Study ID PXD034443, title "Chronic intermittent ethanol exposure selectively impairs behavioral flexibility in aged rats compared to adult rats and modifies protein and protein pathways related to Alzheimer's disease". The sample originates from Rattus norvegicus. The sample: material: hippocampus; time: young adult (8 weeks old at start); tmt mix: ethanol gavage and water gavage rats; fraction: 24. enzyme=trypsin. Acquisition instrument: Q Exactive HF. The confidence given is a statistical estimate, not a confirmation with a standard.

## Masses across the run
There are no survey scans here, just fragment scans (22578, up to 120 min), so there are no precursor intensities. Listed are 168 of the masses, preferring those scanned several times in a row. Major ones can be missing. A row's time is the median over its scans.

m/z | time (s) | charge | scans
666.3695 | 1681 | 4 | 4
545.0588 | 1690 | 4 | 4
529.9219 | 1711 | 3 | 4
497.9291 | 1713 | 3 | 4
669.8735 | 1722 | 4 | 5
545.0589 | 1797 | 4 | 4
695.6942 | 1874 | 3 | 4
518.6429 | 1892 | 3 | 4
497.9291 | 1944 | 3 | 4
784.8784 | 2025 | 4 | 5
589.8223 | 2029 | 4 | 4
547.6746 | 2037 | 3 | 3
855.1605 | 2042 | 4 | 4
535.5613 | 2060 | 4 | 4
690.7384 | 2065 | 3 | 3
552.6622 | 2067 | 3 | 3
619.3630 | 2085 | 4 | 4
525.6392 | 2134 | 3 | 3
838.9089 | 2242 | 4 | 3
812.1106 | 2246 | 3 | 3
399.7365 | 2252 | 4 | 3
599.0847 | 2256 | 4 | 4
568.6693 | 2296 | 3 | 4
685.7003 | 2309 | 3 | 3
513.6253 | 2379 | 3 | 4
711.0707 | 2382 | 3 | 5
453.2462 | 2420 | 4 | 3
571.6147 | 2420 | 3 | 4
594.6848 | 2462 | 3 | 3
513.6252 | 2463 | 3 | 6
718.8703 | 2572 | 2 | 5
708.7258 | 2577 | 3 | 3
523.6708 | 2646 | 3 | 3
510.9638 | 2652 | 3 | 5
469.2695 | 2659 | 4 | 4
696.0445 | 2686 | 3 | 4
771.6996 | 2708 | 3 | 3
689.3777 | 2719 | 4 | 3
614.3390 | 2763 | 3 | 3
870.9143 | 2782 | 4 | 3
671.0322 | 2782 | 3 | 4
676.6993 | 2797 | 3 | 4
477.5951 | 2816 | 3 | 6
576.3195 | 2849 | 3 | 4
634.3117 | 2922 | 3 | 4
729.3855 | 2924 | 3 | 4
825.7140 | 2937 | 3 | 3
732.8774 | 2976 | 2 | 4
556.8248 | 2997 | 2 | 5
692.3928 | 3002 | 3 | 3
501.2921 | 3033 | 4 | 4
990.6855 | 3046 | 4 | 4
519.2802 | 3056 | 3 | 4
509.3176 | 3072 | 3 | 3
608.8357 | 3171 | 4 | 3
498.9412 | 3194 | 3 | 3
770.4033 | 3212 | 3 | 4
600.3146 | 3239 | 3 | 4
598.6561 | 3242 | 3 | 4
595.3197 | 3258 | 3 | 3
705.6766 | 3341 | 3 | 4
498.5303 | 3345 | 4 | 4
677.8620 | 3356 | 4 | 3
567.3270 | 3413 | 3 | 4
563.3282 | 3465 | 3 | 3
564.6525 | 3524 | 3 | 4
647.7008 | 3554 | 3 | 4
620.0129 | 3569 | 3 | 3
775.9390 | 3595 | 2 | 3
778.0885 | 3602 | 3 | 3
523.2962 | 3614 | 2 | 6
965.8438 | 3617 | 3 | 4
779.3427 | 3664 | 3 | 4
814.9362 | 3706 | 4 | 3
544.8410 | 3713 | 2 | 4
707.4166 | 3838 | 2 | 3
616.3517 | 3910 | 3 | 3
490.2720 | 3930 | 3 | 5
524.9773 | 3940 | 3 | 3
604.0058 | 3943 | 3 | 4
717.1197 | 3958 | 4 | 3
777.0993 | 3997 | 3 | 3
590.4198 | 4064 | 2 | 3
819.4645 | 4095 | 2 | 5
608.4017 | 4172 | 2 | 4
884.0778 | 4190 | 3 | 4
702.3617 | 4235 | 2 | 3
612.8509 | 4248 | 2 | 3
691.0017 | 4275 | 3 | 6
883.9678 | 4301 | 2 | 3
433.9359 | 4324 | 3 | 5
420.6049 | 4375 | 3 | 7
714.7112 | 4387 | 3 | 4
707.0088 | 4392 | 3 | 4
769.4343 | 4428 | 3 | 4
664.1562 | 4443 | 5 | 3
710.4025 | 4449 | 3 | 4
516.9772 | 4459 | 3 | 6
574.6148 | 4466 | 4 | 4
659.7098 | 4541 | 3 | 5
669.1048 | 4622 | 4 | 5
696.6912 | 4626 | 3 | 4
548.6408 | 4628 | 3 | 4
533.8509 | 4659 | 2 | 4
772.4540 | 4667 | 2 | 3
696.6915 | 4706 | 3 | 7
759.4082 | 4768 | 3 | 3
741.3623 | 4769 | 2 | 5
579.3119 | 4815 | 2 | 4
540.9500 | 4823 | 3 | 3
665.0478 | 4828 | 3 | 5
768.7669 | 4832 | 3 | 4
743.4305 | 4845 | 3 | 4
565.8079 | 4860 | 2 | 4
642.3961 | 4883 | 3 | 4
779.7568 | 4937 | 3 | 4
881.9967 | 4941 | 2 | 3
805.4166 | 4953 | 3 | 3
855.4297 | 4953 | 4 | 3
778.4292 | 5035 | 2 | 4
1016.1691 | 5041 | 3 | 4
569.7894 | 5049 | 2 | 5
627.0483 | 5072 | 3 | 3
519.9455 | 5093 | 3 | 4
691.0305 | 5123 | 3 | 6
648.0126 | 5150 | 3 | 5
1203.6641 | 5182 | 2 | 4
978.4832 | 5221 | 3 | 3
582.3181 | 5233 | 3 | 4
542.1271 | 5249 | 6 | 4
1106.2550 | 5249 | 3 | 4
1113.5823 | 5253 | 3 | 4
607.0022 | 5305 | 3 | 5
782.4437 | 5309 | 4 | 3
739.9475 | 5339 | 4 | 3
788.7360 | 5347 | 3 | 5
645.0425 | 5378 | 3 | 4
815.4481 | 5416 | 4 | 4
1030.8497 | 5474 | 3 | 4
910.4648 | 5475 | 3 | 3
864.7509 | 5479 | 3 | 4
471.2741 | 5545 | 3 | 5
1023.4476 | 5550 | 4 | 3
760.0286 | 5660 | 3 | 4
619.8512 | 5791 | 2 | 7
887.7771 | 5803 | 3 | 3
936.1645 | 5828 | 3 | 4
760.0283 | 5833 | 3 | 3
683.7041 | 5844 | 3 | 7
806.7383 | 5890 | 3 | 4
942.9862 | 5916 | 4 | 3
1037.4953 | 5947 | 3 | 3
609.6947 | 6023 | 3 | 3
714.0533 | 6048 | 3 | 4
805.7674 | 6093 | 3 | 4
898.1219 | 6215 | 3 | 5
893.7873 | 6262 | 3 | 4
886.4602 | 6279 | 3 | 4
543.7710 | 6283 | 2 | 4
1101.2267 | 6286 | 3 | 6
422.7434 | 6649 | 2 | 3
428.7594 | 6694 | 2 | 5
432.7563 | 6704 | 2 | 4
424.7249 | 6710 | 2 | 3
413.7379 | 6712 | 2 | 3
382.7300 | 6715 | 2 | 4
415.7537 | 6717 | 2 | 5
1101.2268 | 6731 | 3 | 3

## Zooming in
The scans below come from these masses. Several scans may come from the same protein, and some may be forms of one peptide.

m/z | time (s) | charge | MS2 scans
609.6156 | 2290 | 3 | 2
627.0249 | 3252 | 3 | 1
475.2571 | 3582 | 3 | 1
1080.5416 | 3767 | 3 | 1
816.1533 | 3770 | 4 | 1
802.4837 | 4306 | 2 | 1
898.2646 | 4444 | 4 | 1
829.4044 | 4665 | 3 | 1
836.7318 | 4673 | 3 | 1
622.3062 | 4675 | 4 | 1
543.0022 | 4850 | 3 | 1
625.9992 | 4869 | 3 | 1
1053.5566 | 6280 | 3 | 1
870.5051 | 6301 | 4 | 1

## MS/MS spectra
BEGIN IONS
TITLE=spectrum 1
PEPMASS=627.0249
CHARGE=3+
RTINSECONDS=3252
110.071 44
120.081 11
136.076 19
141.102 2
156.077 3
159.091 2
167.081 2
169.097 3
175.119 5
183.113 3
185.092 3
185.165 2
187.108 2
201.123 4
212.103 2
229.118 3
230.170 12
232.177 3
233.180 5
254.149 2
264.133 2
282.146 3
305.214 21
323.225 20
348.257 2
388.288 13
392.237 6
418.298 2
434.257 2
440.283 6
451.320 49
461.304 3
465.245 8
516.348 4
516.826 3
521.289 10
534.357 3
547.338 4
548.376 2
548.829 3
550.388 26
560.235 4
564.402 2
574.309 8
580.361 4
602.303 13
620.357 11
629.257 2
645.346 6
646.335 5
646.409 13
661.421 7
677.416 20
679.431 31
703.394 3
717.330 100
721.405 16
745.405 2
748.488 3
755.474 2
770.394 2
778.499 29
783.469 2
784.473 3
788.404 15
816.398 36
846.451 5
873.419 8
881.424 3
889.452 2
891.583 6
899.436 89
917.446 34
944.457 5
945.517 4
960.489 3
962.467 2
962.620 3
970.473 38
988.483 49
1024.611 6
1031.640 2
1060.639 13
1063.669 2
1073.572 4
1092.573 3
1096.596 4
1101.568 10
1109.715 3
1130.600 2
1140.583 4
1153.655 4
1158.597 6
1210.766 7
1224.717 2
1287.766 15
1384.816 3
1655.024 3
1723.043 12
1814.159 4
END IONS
Proposed peptides:
1. [TMTpro]-C[Carbamidomethyl]HDVTAIVEVK[TMTpro], probability 0.99
Source protein: Secreted frizzled-related protein 3 (Frzb, A6HMM9)
Fragment ions: 451.320 is y(1) | 550.388 is y(2) | 679.431 is y(3) | 778.499 is y(4) | 891.583 is y(5) | 962.620 is y(6) | 1063.669 is y(7) | 465.245 is b(1) | 602.303 is b(2) | 717.330 is b(3) | 816.398 is b(4) | 917.446 is b(5) | 988.483 is b(6) | 1101.568 is b(7) | 661.421 is y(3)-18 | 899.436 is b(5)-18 | 970.473 is b(6)-18 | 574.309 is a(2) | 788.404 is a(4) | 889.452 is a(5) | 960.489 is a(6) | 1073.572 is a(7) | 183.113 is internal-VT-18 | 201.123 is internal-VT | 229.118 is internal-VE | 110.071 is immonium H | 305.214 is cleaved tag

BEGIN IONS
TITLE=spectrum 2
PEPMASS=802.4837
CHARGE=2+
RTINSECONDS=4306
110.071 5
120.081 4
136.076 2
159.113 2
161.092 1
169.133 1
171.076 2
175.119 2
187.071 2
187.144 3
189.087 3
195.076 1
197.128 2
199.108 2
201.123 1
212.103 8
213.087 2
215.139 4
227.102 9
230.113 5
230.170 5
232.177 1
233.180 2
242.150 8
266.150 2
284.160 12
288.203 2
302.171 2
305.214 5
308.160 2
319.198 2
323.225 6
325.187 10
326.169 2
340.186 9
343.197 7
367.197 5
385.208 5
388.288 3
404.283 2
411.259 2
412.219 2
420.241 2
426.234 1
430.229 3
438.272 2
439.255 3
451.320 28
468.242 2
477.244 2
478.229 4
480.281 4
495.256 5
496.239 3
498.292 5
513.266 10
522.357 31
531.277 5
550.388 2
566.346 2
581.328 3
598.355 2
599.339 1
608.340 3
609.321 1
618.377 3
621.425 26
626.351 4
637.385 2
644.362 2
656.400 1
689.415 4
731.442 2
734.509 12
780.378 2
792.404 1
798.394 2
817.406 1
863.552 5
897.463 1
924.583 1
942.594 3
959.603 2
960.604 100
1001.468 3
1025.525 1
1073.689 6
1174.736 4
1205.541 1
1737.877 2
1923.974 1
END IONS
Proposed peptides:
1. STLQTLPEIVAK[TMTpro], probability 0.99
Source protein: Mitochondrial proton/calcium exchanger protein (Letm1, Q5XIN6)
Fragment ions: 451.320 is y(1) | 522.357 is y(2) | 621.425 is y(3) | 734.509 is y(4) | 863.552 is y(5) | 960.604 is y(6) | 1073.689 is y(7) | 1174.736 is y(8) | 189.087 is b(2) | 302.171 is b(3) | 430.229 is b(4) | 531.277 is b(5) | 644.362 is b(6) | 942.594 is y(6)-18 | 171.076 is b(2)-18 | 284.160 is b(3)-18 | 412.219 is b(4)-18 | 513.266 is b(5)-18 | 626.351 is b(6)-18 | 161.092 is a(2) | 187.144 is internal-TL-28 | 197.128 is internal-TL-18 | 199.108 is internal-PE-28 | 212.103 is internal-QT-18 | 215.139 is internal-TL | 227.102 is internal-PE | 230.113 is internal-QT | 242.150 is internal-LQ | 325.187 is internal-TLQ-18 | 340.186 is internal-LPE | 343.197 is internal-TLQ | 439.255 is internal-PEIV | 305.214 is cleaved tag

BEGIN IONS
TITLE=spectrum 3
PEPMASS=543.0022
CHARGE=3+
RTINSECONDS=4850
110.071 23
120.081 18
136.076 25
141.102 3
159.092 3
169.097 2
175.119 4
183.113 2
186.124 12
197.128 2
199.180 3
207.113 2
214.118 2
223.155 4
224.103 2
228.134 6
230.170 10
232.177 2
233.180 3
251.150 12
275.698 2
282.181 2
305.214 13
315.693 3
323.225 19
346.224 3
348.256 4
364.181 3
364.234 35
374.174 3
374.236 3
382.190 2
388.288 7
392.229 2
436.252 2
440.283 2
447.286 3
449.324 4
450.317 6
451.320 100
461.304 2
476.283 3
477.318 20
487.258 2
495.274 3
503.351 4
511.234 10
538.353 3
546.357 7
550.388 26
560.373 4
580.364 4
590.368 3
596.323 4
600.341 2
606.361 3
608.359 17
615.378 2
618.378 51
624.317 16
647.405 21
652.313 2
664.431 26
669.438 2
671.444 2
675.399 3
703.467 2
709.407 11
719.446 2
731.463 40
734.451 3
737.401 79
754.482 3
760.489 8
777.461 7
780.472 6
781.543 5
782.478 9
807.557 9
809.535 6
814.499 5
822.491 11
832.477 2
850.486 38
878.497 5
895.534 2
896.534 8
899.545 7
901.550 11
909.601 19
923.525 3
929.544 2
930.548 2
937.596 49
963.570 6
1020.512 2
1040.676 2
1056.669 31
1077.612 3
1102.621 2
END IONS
Proposed peptides:
1. LLHLMEILNVK[TMTpro], probability 0.99
Source protein: Protein IMPACT (Impact, Q5GFD9)
Fragment ions: 451.320 is y(1) | 550.388 is y(2) | 275.698 is y(2)^2 | 664.431 is y(3) | 364.234 is b(3) | 477.318 is b(4) | 608.359 is b(5) | 737.401 is b(6) | 850.486 is b(7) | 963.570 is b(8) | 1077.612 is b(9) | 647.405 is y(3)-17 | 760.489 is y(4)-17 | 346.224 is b(3)-18 | 832.477 is b(7)-18 | 199.180 is a(2) | 449.324 is a(4) | 580.364 is a(5) | 709.407 is a(6) | 822.491 is a(7) | 186.124 is internal-NV-28 | 214.118 is internal-NV | 223.155 is internal-LH-28 | 228.134 is internal-LN | 251.150 is internal-LH | 374.174 is internal-LME | 382.190 is internal-HLM | 440.283 is internal-ILNV | 487.258 is internal-LMEI | 495.274 is internal-LHLM | 511.234 is internal-HLME | 110.071 is immonium H | 305.214 is cleaved tag

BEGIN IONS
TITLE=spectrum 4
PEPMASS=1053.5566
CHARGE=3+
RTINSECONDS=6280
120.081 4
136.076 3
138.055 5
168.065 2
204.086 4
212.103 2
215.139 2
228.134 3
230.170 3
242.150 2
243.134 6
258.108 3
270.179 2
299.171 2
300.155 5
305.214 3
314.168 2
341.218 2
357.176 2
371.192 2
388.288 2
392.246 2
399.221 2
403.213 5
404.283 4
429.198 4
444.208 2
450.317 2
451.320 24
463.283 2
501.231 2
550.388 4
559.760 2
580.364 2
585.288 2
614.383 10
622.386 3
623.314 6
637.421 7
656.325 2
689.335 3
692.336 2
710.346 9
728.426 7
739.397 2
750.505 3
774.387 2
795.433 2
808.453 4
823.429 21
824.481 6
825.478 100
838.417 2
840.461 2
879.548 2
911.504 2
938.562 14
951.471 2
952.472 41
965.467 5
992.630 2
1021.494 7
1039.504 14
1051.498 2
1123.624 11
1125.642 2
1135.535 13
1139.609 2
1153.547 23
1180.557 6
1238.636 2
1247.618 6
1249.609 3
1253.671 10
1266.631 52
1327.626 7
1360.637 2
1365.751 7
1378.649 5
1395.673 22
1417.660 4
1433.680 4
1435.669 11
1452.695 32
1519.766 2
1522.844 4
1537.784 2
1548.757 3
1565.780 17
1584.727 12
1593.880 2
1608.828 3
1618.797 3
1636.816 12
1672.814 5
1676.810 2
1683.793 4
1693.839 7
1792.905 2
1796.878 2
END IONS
Proposed peptides:
1. [TMTpro]-SAC[Carbamidomethyl]SLESNLEGLAGVLEADLPNYK[TMTpro], probability 0.99
Source protein: Nuclear cap-binding protein subunit 1 (Ncbp1, Q56A27)
Fragment ions: 451.320 is y(1) | 614.383 is y(2) | 728.426 is y(3) | 825.478 is y(4) | 938.562 is y(5) | 1253.671 is y(8) | 1522.844 is y(11) | 1593.880 is y(12) | 392.246 is b(1) | 463.283 is b(2) | 623.314 is b(3) | 710.346 is b(4) | 823.429 is b(5) | 952.472 is b(6) | 1039.504 is b(7) | 1153.547 is b(8) | 1266.631 is b(9) | 1395.673 is b(10) | 1452.695 is b(11) | 1565.780 is b(12) | 1636.816 is b(13) | 1693.839 is b(14) | 1792.905 is b(15) | 808.453 is y(4)-17 | 692.336 is b(4)-18 | 1021.494 is b(7)-18 | 1135.535 is b(8)-18 | 1249.609 is b(9)-17 | 1378.649 is b(10)-17 | 1435.669 is b(11)-17 | 1548.757 is b(12)-17 | 1618.797 is b(13)-18 | 1676.810 is b(14)-17 | 795.433 is a(5) | 1238.636 is a(9) | 1537.784 is a(12) | 1608.828 is a(13) | 212.103 is internal-PN | 215.139 is internal-LE-28 | 228.134 is internal-NL | 242.150 is internal-GLA | 243.134 is internal-LE | 270.179 is internal-GVL | 299.171 is internal-GLAG | 300.155 is internal-LEG | 314.168 is internal-LEA | 341.218 is internal-LAGV | 357.176 is internal-NLE | 371.192 is internal-EGLA | 399.221 is internal-GVLE | 429.198 is internal-LEAD | 444.208 is internal-LESN | 136.076 is immonium Y | 305.214 is cleaved tag
Another precursor seems to contribute: [TMTpro]-AMSQDGASQFQEVILQELELSVK[TMTpro], charge 3, m/z 1053.57; its peaks: 550.388 is y(2) | 637.421 is y(3) | 750.505 is y(4) | 879.548 is y(5) | 965.467 is b(7) | 992.630 is y(6) | 1180.557 is b(9) | 1327.626 is b(10) | 1584.727 is b(12) | 1683.793 is b(13) | 1796.878 is b(14)

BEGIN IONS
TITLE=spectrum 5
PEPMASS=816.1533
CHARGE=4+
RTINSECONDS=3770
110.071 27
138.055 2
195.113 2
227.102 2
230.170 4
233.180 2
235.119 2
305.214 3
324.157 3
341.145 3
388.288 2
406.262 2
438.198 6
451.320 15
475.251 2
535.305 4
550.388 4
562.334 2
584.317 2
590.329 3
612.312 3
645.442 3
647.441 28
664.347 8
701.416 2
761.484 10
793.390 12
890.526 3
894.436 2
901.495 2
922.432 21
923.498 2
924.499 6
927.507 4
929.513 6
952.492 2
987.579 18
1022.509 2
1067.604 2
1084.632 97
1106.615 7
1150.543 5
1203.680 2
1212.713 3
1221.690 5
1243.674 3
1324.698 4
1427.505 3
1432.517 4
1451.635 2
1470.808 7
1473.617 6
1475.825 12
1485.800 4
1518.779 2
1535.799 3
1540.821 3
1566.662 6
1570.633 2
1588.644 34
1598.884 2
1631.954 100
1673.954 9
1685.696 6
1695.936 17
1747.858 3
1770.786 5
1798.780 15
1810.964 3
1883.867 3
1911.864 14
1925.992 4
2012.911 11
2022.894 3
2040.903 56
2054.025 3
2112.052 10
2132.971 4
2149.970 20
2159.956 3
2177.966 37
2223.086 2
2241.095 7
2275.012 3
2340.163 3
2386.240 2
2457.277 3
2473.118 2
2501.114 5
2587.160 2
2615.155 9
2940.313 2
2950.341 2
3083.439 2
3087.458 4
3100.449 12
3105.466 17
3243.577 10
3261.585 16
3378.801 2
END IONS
Proposed peptides:
1. [TMTpro]-TEEEEVEGEDDPILEHPPENPVK[TMTpro] with a sodium ion in place of a proton (+21.982 Da); the site is not settled, probability 0.90
Source protein: Protein IMPACT (Impact, Q5GFD9)
Fragment ions: 451.320 is y(1) | 550.388 is y(2) | 647.441 is y(3) | 761.484 is y(4) | 890.526 is y(5) | 987.579 is y(6) | 1084.632 is y(7) | 1221.690 is y(8) | 1673.954 is y(12) | 1925.992 is y(14) | 2112.052 is y(16) | 2241.095 is y(17) | 2340.163 is y(18) | 406.262 is b(1) | 535.305 is b(2) | 664.347 is b(3) | 793.390 is b(4) | 922.432 is b(5) | 1150.543 is b(7) | 1473.617 is b(10) | 1588.644 is b(11) | 1685.696 is b(12) | 1798.780 is b(13) | 1911.864 is b(14) | 2040.903 is b(15) | 2177.966 is b(16) | 2275.012 is b(17) | 2501.114 is b(19) | 2615.155 is b(20) | 1067.604 is y(7)-17 | 1203.680 is y(8)-18 | 2223.086 is y(17)-18 | 1570.633 is b(11)-18 | 2022.894 is b(15)-18 | 2159.956 is b(16)-18 | 894.436 is a(5) | 1770.786 is a(13) | 1883.867 is a(14) | 2012.911 is a(15) | 2149.970 is a(16) | 2473.118 is a(19) | 2587.160 is a(20) | 3261.585 is precursor | 195.113 is internal-PP | 227.102 is internal-PE | 235.119 is internal-HP | 324.157 is internal-PPE | 341.145 is internal-PEN | 438.198 is internal-PPEN | 590.329 is internal-PILEH | 110.071 is immonium H | 305.214 is cleaved tag

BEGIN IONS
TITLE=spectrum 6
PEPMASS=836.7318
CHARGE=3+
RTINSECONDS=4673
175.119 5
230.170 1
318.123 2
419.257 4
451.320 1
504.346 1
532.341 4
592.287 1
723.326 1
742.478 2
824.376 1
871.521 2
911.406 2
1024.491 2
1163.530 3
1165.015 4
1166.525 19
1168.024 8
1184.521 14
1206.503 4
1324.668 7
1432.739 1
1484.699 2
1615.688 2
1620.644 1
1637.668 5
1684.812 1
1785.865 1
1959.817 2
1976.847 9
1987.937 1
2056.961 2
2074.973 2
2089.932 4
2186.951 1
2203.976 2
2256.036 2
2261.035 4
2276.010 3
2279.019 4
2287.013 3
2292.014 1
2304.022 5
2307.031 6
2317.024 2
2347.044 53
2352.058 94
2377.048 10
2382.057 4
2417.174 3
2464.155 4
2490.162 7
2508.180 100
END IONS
Proposed peptides:
1. [TMTpro]-NLPIENTTDC[Carbamidomethyl]LSTMASVC[Carbamidomethyl]R with a sodium ion in place of a proton (+21.982 Da); the site is not settled, probability 0.90
Source protein: Fam49b protein (Cyrib, B2GUZ9)
Fragment ions: 175.119 is y(1) | 592.287 is y(5) | 723.326 is y(6) | 824.376 is y(7) | 911.406 is y(8) | 1024.491 is y(9) | 1184.521 is y(10) | 1615.688 is y(14) | 1976.847 is y(17) | 2089.932 is y(18) | 419.257 is b(1) | 532.341 is b(2) | 742.478 is b(4) | 1324.668 is b(9) | 1484.699 is b(10) | 1684.812 is b(12) | 1785.865 is b(13) | 1987.937 is b(15) | 2074.973 is b(16) | 318.123 is y(2)-17 | 1959.817 is y(17)-17 | 2056.961 is b(16)-18 | 2317.024 is b(18)-17 | 504.346 is a(2) | 2508.180 is precursor

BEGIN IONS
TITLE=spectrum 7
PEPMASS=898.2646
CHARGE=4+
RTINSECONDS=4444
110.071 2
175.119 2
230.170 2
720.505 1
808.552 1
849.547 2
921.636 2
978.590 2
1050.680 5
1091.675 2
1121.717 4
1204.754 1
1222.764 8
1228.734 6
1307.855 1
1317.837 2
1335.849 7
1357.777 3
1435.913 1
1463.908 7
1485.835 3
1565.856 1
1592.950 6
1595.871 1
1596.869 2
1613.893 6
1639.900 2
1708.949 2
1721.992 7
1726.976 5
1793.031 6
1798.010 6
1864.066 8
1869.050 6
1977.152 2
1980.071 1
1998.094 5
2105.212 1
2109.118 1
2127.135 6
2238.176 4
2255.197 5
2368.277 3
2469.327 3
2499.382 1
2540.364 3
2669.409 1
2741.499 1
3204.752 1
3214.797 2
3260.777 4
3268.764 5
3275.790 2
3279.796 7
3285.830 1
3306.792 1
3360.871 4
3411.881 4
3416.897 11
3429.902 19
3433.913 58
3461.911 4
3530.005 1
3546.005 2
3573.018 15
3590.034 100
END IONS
Proposed peptides:
1. [TMTpro]-AK[TMTpro]LEATLQEEAAIQQEHLEELK[TMTpro]R, probability 0.99
Source protein: Mitochondrial proton/calcium exchanger protein (Letm1, Q5XIN6)
Fragment ions: 175.119 is y(1) | 720.505 is y(3) | 849.547 is y(4) | 978.590 is y(5) | 1091.675 is y(6) | 1228.734 is y(7) | 1357.777 is y(8) | 1485.835 is y(9) | 1613.893 is y(10) | 1726.976 is y(11) | 1798.010 is y(12) | 1869.050 is y(13) | 1998.094 is y(14) | 2127.135 is y(15) | 2255.197 is y(16) | 2368.277 is y(17) | 2469.327 is y(18) | 2540.364 is y(19) | 2669.409 is y(20) | 3214.797 is y(22) | 808.552 is b(2) | 921.636 is b(3) | 1050.680 is b(4) | 1121.717 is b(5) | 1222.764 is b(6) | 1335.849 is b(7) | 1463.908 is b(8) | 1592.950 is b(9) | 1721.992 is b(10) | 1793.031 is b(11) | 1864.066 is b(12) | 1977.152 is b(13) | 2105.212 is b(14) | 2499.382 is b(17) | 2741.499 is b(19) | 1595.871 is y(10)-18 | 1596.869 is y(10)-17 | 1980.071 is y(14)-18 | 2109.118 is y(15)-18 | 2238.176 is y(16)-17 | 1204.754 is b(6)-18 | 1317.837 is b(7)-18 | 1307.855 is a(7) | 1435.913 is a(8) | 3590.034 is precursor | 110.071 is immonium H

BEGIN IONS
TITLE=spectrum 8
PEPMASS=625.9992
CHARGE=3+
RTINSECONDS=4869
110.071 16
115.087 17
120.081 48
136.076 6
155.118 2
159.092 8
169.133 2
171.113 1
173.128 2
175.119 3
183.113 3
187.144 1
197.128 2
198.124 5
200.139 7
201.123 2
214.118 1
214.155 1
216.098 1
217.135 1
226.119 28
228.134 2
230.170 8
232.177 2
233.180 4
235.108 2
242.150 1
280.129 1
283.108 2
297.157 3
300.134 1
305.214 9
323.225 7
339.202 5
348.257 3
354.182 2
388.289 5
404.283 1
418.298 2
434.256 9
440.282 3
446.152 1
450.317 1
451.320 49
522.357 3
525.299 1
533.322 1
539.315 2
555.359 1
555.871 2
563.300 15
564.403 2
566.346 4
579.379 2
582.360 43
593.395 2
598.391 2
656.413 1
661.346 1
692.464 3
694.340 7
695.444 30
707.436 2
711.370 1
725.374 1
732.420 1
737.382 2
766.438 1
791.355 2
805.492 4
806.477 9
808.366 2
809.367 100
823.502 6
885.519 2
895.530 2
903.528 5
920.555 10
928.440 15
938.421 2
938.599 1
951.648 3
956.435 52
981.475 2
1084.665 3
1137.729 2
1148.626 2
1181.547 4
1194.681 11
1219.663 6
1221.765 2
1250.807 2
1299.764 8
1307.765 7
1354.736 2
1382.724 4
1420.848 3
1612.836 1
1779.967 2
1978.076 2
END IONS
Proposed peptides:
1. [TMTpro]-EEMDFPQLMK[TMTpro], probability 0.99
Source protein: Eukaryotic translation initiation factor 3 subunit D (Eif3d, Q6AYK8)
Fragment ions: 451.320 is y(1) | 582.360 is y(2) | 695.444 is y(3) | 823.502 is y(4) | 920.555 is y(5) | 434.256 is b(1) | 563.300 is b(2) | 694.340 is b(3) | 809.367 is b(4) | 956.435 is b(5) | 1181.547 is b(7) | 805.492 is y(4)-18 | 806.477 is y(4)-17 | 903.528 is y(5)-17 | 791.355 is b(4)-18 | 938.421 is b(5)-18 | 928.440 is a(5) | 198.124 is internal-PQ-28 | 214.155 is internal-QL-28 | 226.119 is internal-PQ | 242.150 is internal-QL | 339.202 is internal-PQL | 120.081 is immonium F | 305.214 is cleaved tag

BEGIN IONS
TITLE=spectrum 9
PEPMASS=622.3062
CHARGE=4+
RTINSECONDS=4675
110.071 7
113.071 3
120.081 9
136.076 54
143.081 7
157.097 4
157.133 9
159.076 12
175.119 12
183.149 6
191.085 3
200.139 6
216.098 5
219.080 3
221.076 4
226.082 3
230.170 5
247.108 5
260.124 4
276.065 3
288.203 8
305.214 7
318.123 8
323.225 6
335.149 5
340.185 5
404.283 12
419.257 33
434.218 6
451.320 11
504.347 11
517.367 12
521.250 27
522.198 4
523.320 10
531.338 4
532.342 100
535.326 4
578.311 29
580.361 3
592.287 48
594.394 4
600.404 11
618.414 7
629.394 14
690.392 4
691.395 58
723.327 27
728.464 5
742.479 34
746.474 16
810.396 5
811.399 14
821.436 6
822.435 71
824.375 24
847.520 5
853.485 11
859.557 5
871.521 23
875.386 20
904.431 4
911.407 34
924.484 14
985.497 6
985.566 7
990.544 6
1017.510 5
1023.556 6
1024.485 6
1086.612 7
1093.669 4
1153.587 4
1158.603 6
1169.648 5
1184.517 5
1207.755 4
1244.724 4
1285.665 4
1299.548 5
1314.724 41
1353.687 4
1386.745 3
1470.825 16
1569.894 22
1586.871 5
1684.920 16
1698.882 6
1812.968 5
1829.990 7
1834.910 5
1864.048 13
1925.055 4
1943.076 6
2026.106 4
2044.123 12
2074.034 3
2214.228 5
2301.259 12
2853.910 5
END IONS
Relative to scan 6, this peptide measures about 21.98 Da lighter. Recurring here: scan 6's b(4), y(1), y(5), y(6), y(7), y(8), y(9) and y(10).
Proposed peptides:
1. [TMTpro]-NLPIENTTDC[Carbamidomethyl]LSTMASVC[Carbamidomethyl]R, probability 0.99
Source protein: Fam49b protein (Cyrib, B2GUZ9)
Fragment ions: 175.119 is y(1) | 335.149 is y(2) | 434.218 is y(3) | 521.250 is y(4) | 592.287 is y(5) | 723.327 is y(6) | 824.375 is y(7) | 911.407 is y(8) | 1024.485 is y(9) | 1184.517 is y(10) | 1299.548 is y(11) | 419.257 is b(1) | 532.342 is b(2) | 629.394 is b(3) | 742.479 is b(4) | 871.521 is b(5) | 985.566 is b(6) | 1086.612 is b(7) | 318.123 is y(2)-17 | 1169.648 is b(8)-18 | 1285.665 is b(9)-17 | 504.347 is a(2) | 340.185 is internal-PIE | 305.214 is cleaved tag

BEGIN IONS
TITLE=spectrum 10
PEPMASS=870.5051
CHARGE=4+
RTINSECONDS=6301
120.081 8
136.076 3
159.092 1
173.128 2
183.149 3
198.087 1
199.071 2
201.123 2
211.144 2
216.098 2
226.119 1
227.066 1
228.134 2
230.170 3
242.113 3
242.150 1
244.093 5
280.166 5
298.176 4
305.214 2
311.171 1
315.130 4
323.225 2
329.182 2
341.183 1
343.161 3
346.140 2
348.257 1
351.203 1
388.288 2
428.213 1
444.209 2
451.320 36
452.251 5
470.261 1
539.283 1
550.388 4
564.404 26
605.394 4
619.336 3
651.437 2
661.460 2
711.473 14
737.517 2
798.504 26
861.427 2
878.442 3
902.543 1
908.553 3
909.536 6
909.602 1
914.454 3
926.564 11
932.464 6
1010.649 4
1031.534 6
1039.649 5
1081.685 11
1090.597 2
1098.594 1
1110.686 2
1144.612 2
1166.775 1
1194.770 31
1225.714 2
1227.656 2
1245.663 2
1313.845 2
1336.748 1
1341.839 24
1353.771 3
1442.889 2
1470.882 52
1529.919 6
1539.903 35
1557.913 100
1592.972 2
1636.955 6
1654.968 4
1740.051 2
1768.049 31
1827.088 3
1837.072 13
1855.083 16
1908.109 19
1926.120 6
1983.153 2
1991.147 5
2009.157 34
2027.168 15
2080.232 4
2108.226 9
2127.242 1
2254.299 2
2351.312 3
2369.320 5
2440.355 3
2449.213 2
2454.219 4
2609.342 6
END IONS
Proposed peptides:
1. [TMTpro]-K[TMTpro]TATALFESPLSATVQDALQSFLK[TMTpro], probability 0.99
Source protein: Regulator of microtubule dynamics protein 3 (Rmdn3, Q66H15)
Fragment ions: 451.320 is y(1) | 564.404 is y(2) | 711.473 is y(3) | 798.504 is y(4) | 926.564 is y(5) | 1039.649 is y(6) | 1110.686 is y(7) | 1225.714 is y(8) | 1353.771 is y(9) | 737.517 is b(1) | 909.602 is b(3) | 1010.649 is b(4) | 1081.685 is b(5) | 1194.770 is b(6) | 1341.839 is b(7) | 1470.882 is b(8) | 1557.913 is b(9) | 1654.968 is b(10) | 1768.049 is b(11) | 1855.083 is b(12) | 1926.120 is b(13) | 2027.168 is b(14) | 2254.299 is b(16) | 2369.320 is b(17) | 2440.355 is b(18) | 908.553 is y(5)-18 | 909.536 is y(5)-17 | 1336.748 is y(9)-17 | 1539.903 is b(9)-18 | 1636.955 is b(10)-18 | 1837.072 is b(12)-18 | 1908.109 is b(13)-18 | 2108.226 is b(15)-18 | 2351.312 is b(17)-18 | 1166.775 is a(6) | 1313.845 is a(7) | 1442.889 is a(8) | 1529.919 is a(9) | 1740.051 is a(11) | 1827.088 is a(12) | 173.128 is internal-LS-28 | 183.149 is internal-PL-28 | 198.087 is internal-QS-18 | 201.123 is internal-LS | 211.144 is internal-PL | 216.098 is internal-QS | 228.134 is internal-VQ | 242.150 is internal-LQ | 244.093 is internal-QD | 280.166 is internal-SPL-18 | 298.176 is internal-SPL | 311.171 is internal-TVQ-18 | 315.130 is internal-QDA | 329.182 is internal-TVQ | 343.161 is internal-VQD | 428.213 is internal-QDAL | 444.209 is internal-TVQD | 470.261 is internal-PLSAT | 120.081 is immonium F | 305.214 is cleaved tag

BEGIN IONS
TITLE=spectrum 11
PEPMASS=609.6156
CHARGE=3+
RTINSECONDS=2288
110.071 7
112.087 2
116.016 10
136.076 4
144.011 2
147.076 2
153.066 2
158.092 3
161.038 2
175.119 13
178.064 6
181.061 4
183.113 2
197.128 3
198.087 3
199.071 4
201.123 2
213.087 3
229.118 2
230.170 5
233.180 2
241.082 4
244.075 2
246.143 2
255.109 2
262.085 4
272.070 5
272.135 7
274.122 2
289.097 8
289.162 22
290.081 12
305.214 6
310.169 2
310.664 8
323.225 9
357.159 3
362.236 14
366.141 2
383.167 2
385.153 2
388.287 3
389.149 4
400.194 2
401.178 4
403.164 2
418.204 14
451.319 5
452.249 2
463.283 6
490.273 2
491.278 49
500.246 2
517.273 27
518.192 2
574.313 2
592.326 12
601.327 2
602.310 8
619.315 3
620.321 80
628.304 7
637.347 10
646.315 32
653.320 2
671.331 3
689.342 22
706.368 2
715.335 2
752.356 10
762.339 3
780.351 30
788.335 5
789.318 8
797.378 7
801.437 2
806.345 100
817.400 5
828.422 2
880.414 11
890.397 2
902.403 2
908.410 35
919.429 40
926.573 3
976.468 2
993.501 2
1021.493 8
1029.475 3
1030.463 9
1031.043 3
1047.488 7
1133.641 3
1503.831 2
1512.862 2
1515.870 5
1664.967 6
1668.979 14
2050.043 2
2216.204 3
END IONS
Proposed peptides:
1. [TMTpro]-GEEC[Carbamidomethyl]QLC[Carbamidomethyl]EVENR, probability 0.99
Source protein: Attractin (Atrn, Q99J86)
Fragment ions: 175.119 is y(1) | 289.162 is y(2) | 418.204 is y(3) | 517.273 is y(4) | 646.315 is y(5) | 806.345 is y(6) | 919.429 is y(7) | 1047.488 is y(8) | 362.236 is b(1) | 491.278 is b(2) | 620.321 is b(3) | 780.351 is b(4) | 908.410 is b(5) | 1021.493 is b(6) | 158.092 is y(1)-17 | 272.135 is y(2)-17 | 400.194 is y(3)-18 | 401.178 is y(3)-17 | 500.246 is y(4)-17 | 628.304 is y(5)-18 | 788.335 is y(6)-18 | 789.318 is y(6)-17 | 902.403 is y(7)-17 | 1029.475 is y(8)-18 | 1030.463 is y(8)-17 | 602.310 is b(3)-18 | 762.339 is b(4)-18 | 890.397 is b(5)-18 | 463.283 is a(2) | 592.326 is a(3) | 752.356 is a(4) | 880.414 is a(5) | 993.501 is a(6) | 201.123 is internal-EV-28 | 229.118 is internal-EV | 262.085 is internal-EC[Carbamidomethyl]-28 | 272.070 is internal-EC[Carbamidomethyl]-18 | 274.122 is internal-LC[Carbamidomethyl] | 289.097 is internal-C[Carbamidomethyl]Q | 290.081 is internal-EC[Carbamidomethyl] | 385.153 is internal-LC[Carbamidomethyl]E-18 | 389.149 is internal-C[Carbamidomethyl]EV | 403.164 is internal-LC[Carbamidomethyl]E | 518.192 is internal-C[Carbamidomethyl]EVE | 112.087 is immonium R-17 | 305.214 is cleaved tag

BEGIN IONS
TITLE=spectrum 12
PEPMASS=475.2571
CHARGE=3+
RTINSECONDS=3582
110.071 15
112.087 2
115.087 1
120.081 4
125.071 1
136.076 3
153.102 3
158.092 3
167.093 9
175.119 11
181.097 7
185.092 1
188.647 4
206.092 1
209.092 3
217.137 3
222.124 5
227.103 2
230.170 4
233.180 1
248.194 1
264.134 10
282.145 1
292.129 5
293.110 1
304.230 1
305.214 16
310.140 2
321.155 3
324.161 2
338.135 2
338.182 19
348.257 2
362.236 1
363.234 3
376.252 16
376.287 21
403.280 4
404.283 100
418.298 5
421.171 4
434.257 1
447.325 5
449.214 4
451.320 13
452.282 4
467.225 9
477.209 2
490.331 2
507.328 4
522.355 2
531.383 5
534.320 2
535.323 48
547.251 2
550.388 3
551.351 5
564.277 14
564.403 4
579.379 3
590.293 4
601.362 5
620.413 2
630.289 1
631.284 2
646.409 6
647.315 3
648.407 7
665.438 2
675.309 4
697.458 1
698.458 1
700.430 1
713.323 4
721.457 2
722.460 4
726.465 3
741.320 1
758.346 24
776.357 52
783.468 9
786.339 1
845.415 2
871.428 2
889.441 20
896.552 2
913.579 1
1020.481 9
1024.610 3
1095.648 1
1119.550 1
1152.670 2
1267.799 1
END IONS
Proposed peptides:
1. [TMTpro]-VMLET[Dehydrated]PEYR, probability 0.90
Source protein: Fam49b protein (Cyrib, B2GUZ9)
Fragment ions: 175.119 is y(1) | 338.182 is y(2) | 467.225 is y(3) | 564.277 is y(4) | 647.315 is y(5) | 324.161 is y(5)^2 | 776.357 is y(6) | 889.441 is y(7) | 1020.481 is y(8) | 404.283 is b(1) | 535.323 is b(2) | 648.407 is b(3) | 158.092 is y(1)-17 | 321.155 is y(2)-17 | 449.214 is y(3)-18 | 547.251 is y(4)-17 | 630.289 is y(5)-17 | 758.346 is y(6)-18 | 871.428 is y(7)-18 | 376.287 is a(1) | 507.328 is a(2) | 620.413 is a(3) | 153.102 is internal-T[Dehydrated]P-28 | 181.097 is internal-T[Dehydrated]P | 209.092 is internal-PE-18 | 227.103 is internal-PE | 292.129 is internal-ET[Dehydrated]P-18 | 310.140 is internal-ET[Dehydrated]P | 112.087 is immonium R-17 | 136.076 is immonium Y | 305.214 is cleaved tag

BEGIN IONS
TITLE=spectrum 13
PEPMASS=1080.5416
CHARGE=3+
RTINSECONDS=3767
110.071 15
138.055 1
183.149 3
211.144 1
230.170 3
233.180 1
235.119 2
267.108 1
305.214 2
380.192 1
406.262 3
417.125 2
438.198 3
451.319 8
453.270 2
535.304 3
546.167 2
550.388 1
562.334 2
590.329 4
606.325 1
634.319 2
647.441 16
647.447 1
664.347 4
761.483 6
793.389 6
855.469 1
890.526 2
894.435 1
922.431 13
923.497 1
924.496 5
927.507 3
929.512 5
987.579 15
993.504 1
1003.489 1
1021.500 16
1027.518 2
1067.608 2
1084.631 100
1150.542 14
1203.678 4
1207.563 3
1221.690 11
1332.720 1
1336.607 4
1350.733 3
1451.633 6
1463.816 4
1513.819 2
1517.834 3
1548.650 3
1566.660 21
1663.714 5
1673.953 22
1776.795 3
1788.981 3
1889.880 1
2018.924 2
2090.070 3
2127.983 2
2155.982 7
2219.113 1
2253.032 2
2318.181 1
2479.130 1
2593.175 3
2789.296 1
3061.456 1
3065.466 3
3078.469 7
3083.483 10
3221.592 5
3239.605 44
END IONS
Relative to scan 5, the neutral mass is about 21.98 Da lighter. Shared peaks include that scan's y(2), y(3), y(4), y(5), y(6), y(7), y(8) and y(12). Moved by the same mass: scan 5's b(10) to 1451.633, b(11) to 1566.660, b(12) to 1663.714, b(13) to 1776.795, b(14) to 1889.880.
Proposed peptides:
1. [TMTpro]-TEEEEVEGEDDPILEHPPENPVK[TMTpro], probability 0.99
Source protein: Protein IMPACT (Impact, Q5GFD9)
Fragment ions: 451.319 is y(1) | 550.388 is y(2) | 647.441 is y(3) | 761.483 is y(4) | 890.526 is y(5) | 987.579 is y(6) | 1084.631 is y(7) | 1221.690 is y(8) | 1350.733 is y(9) | 1463.816 is y(10) | 1673.953 is y(12) | 1788.981 is y(13) | 2090.070 is y(16) | 2219.113 is y(17) | 2318.181 is y(18) | 406.262 is b(1) | 535.304 is b(2) | 664.347 is b(3) | 793.389 is b(4) | 922.431 is b(5) | 1021.500 is b(6) | 1150.542 is b(7) | 1207.563 is b(8) | 1336.607 is b(9) | 1451.633 is b(10) | 1566.660 is b(11) | 1663.714 is b(12) | 1776.795 is b(13) | 1889.880 is b(14) | 2018.924 is b(15) | 2155.982 is b(16) | 2253.032 is b(17) | 2479.130 is b(19) | 2593.175 is b(20) | 2789.296 is b(22) | 1067.608 is y(7)-17 | 1203.678 is y(8)-18 | 1332.720 is y(9)-18 | 1003.489 is b(6)-18 | 1548.650 is b(11)-18 | 894.435 is a(5) | 993.504 is a(6) | 2127.983 is a(16) | 3239.605 is precursor | 183.149 is internal-PI-28 | 211.144 is internal-PI | 235.119 is internal-HP | 267.108 is internal-EH | 380.192 is internal-LEH | 417.125 is internal-GEDD | 438.198 is internal-PPEN | 453.270 is internal-PILE | 590.329 is internal-PILEH | 634.319 is internal-PPENPV | 110.071 is immonium H | 305.214 is cleaved tag

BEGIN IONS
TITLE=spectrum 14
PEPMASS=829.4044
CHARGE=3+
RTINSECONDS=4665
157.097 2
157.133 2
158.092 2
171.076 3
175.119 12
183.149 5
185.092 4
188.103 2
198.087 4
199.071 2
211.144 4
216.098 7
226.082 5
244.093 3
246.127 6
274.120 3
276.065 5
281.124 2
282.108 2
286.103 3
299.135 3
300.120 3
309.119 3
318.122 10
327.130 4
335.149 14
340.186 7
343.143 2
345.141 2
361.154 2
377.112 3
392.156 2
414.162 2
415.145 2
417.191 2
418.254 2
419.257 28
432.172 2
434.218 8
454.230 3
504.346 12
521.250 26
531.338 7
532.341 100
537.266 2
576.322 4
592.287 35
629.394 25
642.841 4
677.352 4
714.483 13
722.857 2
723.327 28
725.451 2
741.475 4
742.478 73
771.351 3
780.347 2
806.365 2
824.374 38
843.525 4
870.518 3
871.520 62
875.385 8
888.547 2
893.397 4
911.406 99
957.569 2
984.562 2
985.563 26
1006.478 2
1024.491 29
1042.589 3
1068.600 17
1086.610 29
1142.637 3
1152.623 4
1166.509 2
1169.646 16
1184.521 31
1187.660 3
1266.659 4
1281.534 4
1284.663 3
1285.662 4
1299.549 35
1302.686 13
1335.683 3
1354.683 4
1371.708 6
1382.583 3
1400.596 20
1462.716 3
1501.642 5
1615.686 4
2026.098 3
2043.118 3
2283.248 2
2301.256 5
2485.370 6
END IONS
Same neutral mass as scan 9, at another charge and at about the same time. Shared peaks include scan 9's y(4), y(5), y(6), y(7), y(8), y(9), y(10) and y(11).
Proposed peptides:
1. [TMTpro]-NLPIENTTDC[Carbamidomethyl]LSTMASVC[Carbamidomethyl]R, probability 0.99
Source protein: Fam49b protein (Cyrib, B2GUZ9)
Fragment ions: 175.119 is y(1) | 335.149 is y(2) | 434.218 is y(3) | 521.250 is y(4) | 592.287 is y(5) | 723.327 is y(6) | 824.374 is y(7) | 911.406 is y(8) | 1024.491 is y(9) | 1184.521 is y(10) | 1299.549 is y(11) | 1400.596 is y(12) | 1501.642 is y(13) | 1615.686 is y(14) | 419.257 is b(1) | 532.341 is b(2) | 629.394 is b(3) | 742.478 is b(4) | 871.520 is b(5) | 985.563 is b(6) | 1086.610 is b(7) | 1187.660 is b(8) | 1302.686 is b(9) | 1462.716 is b(10) | 158.092 is y(1)-17 | 318.122 is y(2)-17 | 417.191 is y(3)-17 | 806.365 is y(7)-18 | 893.397 is y(8)-18 | 1006.478 is y(9)-18 | 1166.509 is y(10)-18 | 1281.534 is y(11)-18 | 1382.583 is y(12)-18 | 725.451 is b(4)-17 | 1068.600 is b(7)-18 | 1169.646 is b(8)-18 | 1284.663 is b(9)-18 | 1285.662 is b(9)-17 | 504.346 is a(2) | 714.483 is a(4) | 843.525 is a(5) | 957.569 is a(6) | 183.149 is internal-LP-28 | 188.103 is internal-NT-28 | 198.087 is internal-NT-18 | 211.144 is internal-LP | 216.098 is internal-NT | 226.082 is internal-EN-18 | 244.093 is internal-EN | 246.127 is internal-C[Carbamidomethyl]L-28 | 274.120 is internal-C[Carbamidomethyl]L | 276.065 is internal-DC[Carbamidomethyl] | 327.130 is internal-ENT-18 | 340.186 is internal-PIE | 343.143 is internal-C[Carbamidomethyl]LS-18 | 345.141 is internal-ENT | 361.154 is internal-C[Carbamidomethyl]LS | 377.112 is internal-TDC[Carbamidomethyl] | 432.172 is internal-NTTD | 454.230 is internal-PIEN

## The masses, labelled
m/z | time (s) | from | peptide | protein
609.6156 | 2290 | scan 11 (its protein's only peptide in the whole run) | [TMTpro]-GEEC[Carbamidomethyl]QLC[Carbamidomethyl]EVENR | Atrn (rests on one peptide)
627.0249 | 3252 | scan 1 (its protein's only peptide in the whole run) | [TMTpro]-C[Carbamidomethyl]HDVTAIVEVK[TMTpro] | Frzb (rests on one peptide)
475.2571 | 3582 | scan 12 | [TMTpro]-VMLET[Dehydrated]PEYR | Cyrib
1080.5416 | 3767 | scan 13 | [TMTpro]-TEEEEVEGEDDPILEHPPENPVK[TMTpro] | Impact
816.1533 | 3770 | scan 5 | [TMTpro]-TEEEEVEGEDDPILEHPPENPVK[TMTpro], carrying a sodium ion in place of a proton (+21.982 Da) at an undetermined site | Impact
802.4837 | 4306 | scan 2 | STLQTLPEIVAK[TMTpro] | Letm1
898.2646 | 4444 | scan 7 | [TMTpro]-AK[TMTpro]LEATLQEEAAIQQEHLEELK[TMTpro]R | Letm1
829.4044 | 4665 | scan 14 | [TMTpro]-NLPIENTTDC[Carbamidomethyl]LSTMASVC[Carbamidomethyl]R | Cyrib
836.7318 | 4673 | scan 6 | [TMTpro]-NLPIENTTDC[Carbamidomethyl]LSTMASVC[Carbamidomethyl]R plus a sodium ion in place of a proton (+21.982 Da), site not determined | Cyrib
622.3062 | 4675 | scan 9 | [TMTpro]-NLPIENTTDC[Carbamidomethyl]LSTMASVC[Carbamidomethyl]R | Cyrib
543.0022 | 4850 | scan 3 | LLHLMEILNVK[TMTpro] | Impact
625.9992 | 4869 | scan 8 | [TMTpro]-EEMDFPQLMK[TMTpro] | Eif3d
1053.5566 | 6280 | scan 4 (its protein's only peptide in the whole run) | [TMTpro]-SAC[Carbamidomethyl]SLESNLEGLAGVLEADLPNYK[TMTpro] | Ncbp1 (rests on one peptide)
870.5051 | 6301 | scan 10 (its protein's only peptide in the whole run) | [TMTpro]-K[TMTpro]TATALFESPLSATVQDALQSFLK[TMTpro] | Rmdn3 (rests on one peptide)

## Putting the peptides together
- Scans 2 and 7: 2 peptides of Mitochondrial proton/calcium exchanger protein (Letm1, Q5XIN6). These scans cover residues 434-445 and 463-485 of its 739 residues.
- Scans 3, 5 and 13: 2 peptides of Protein IMPACT (Impact, Q5GFD9). These scans cover residues 130-152 and 246-256 of its 317 residues.
- Scans 6, 9, 12 and 14: 2 peptides of Fam49b protein (Cyrib, B2GUZ9). These scans cover residues 214-241 of its 324 residues.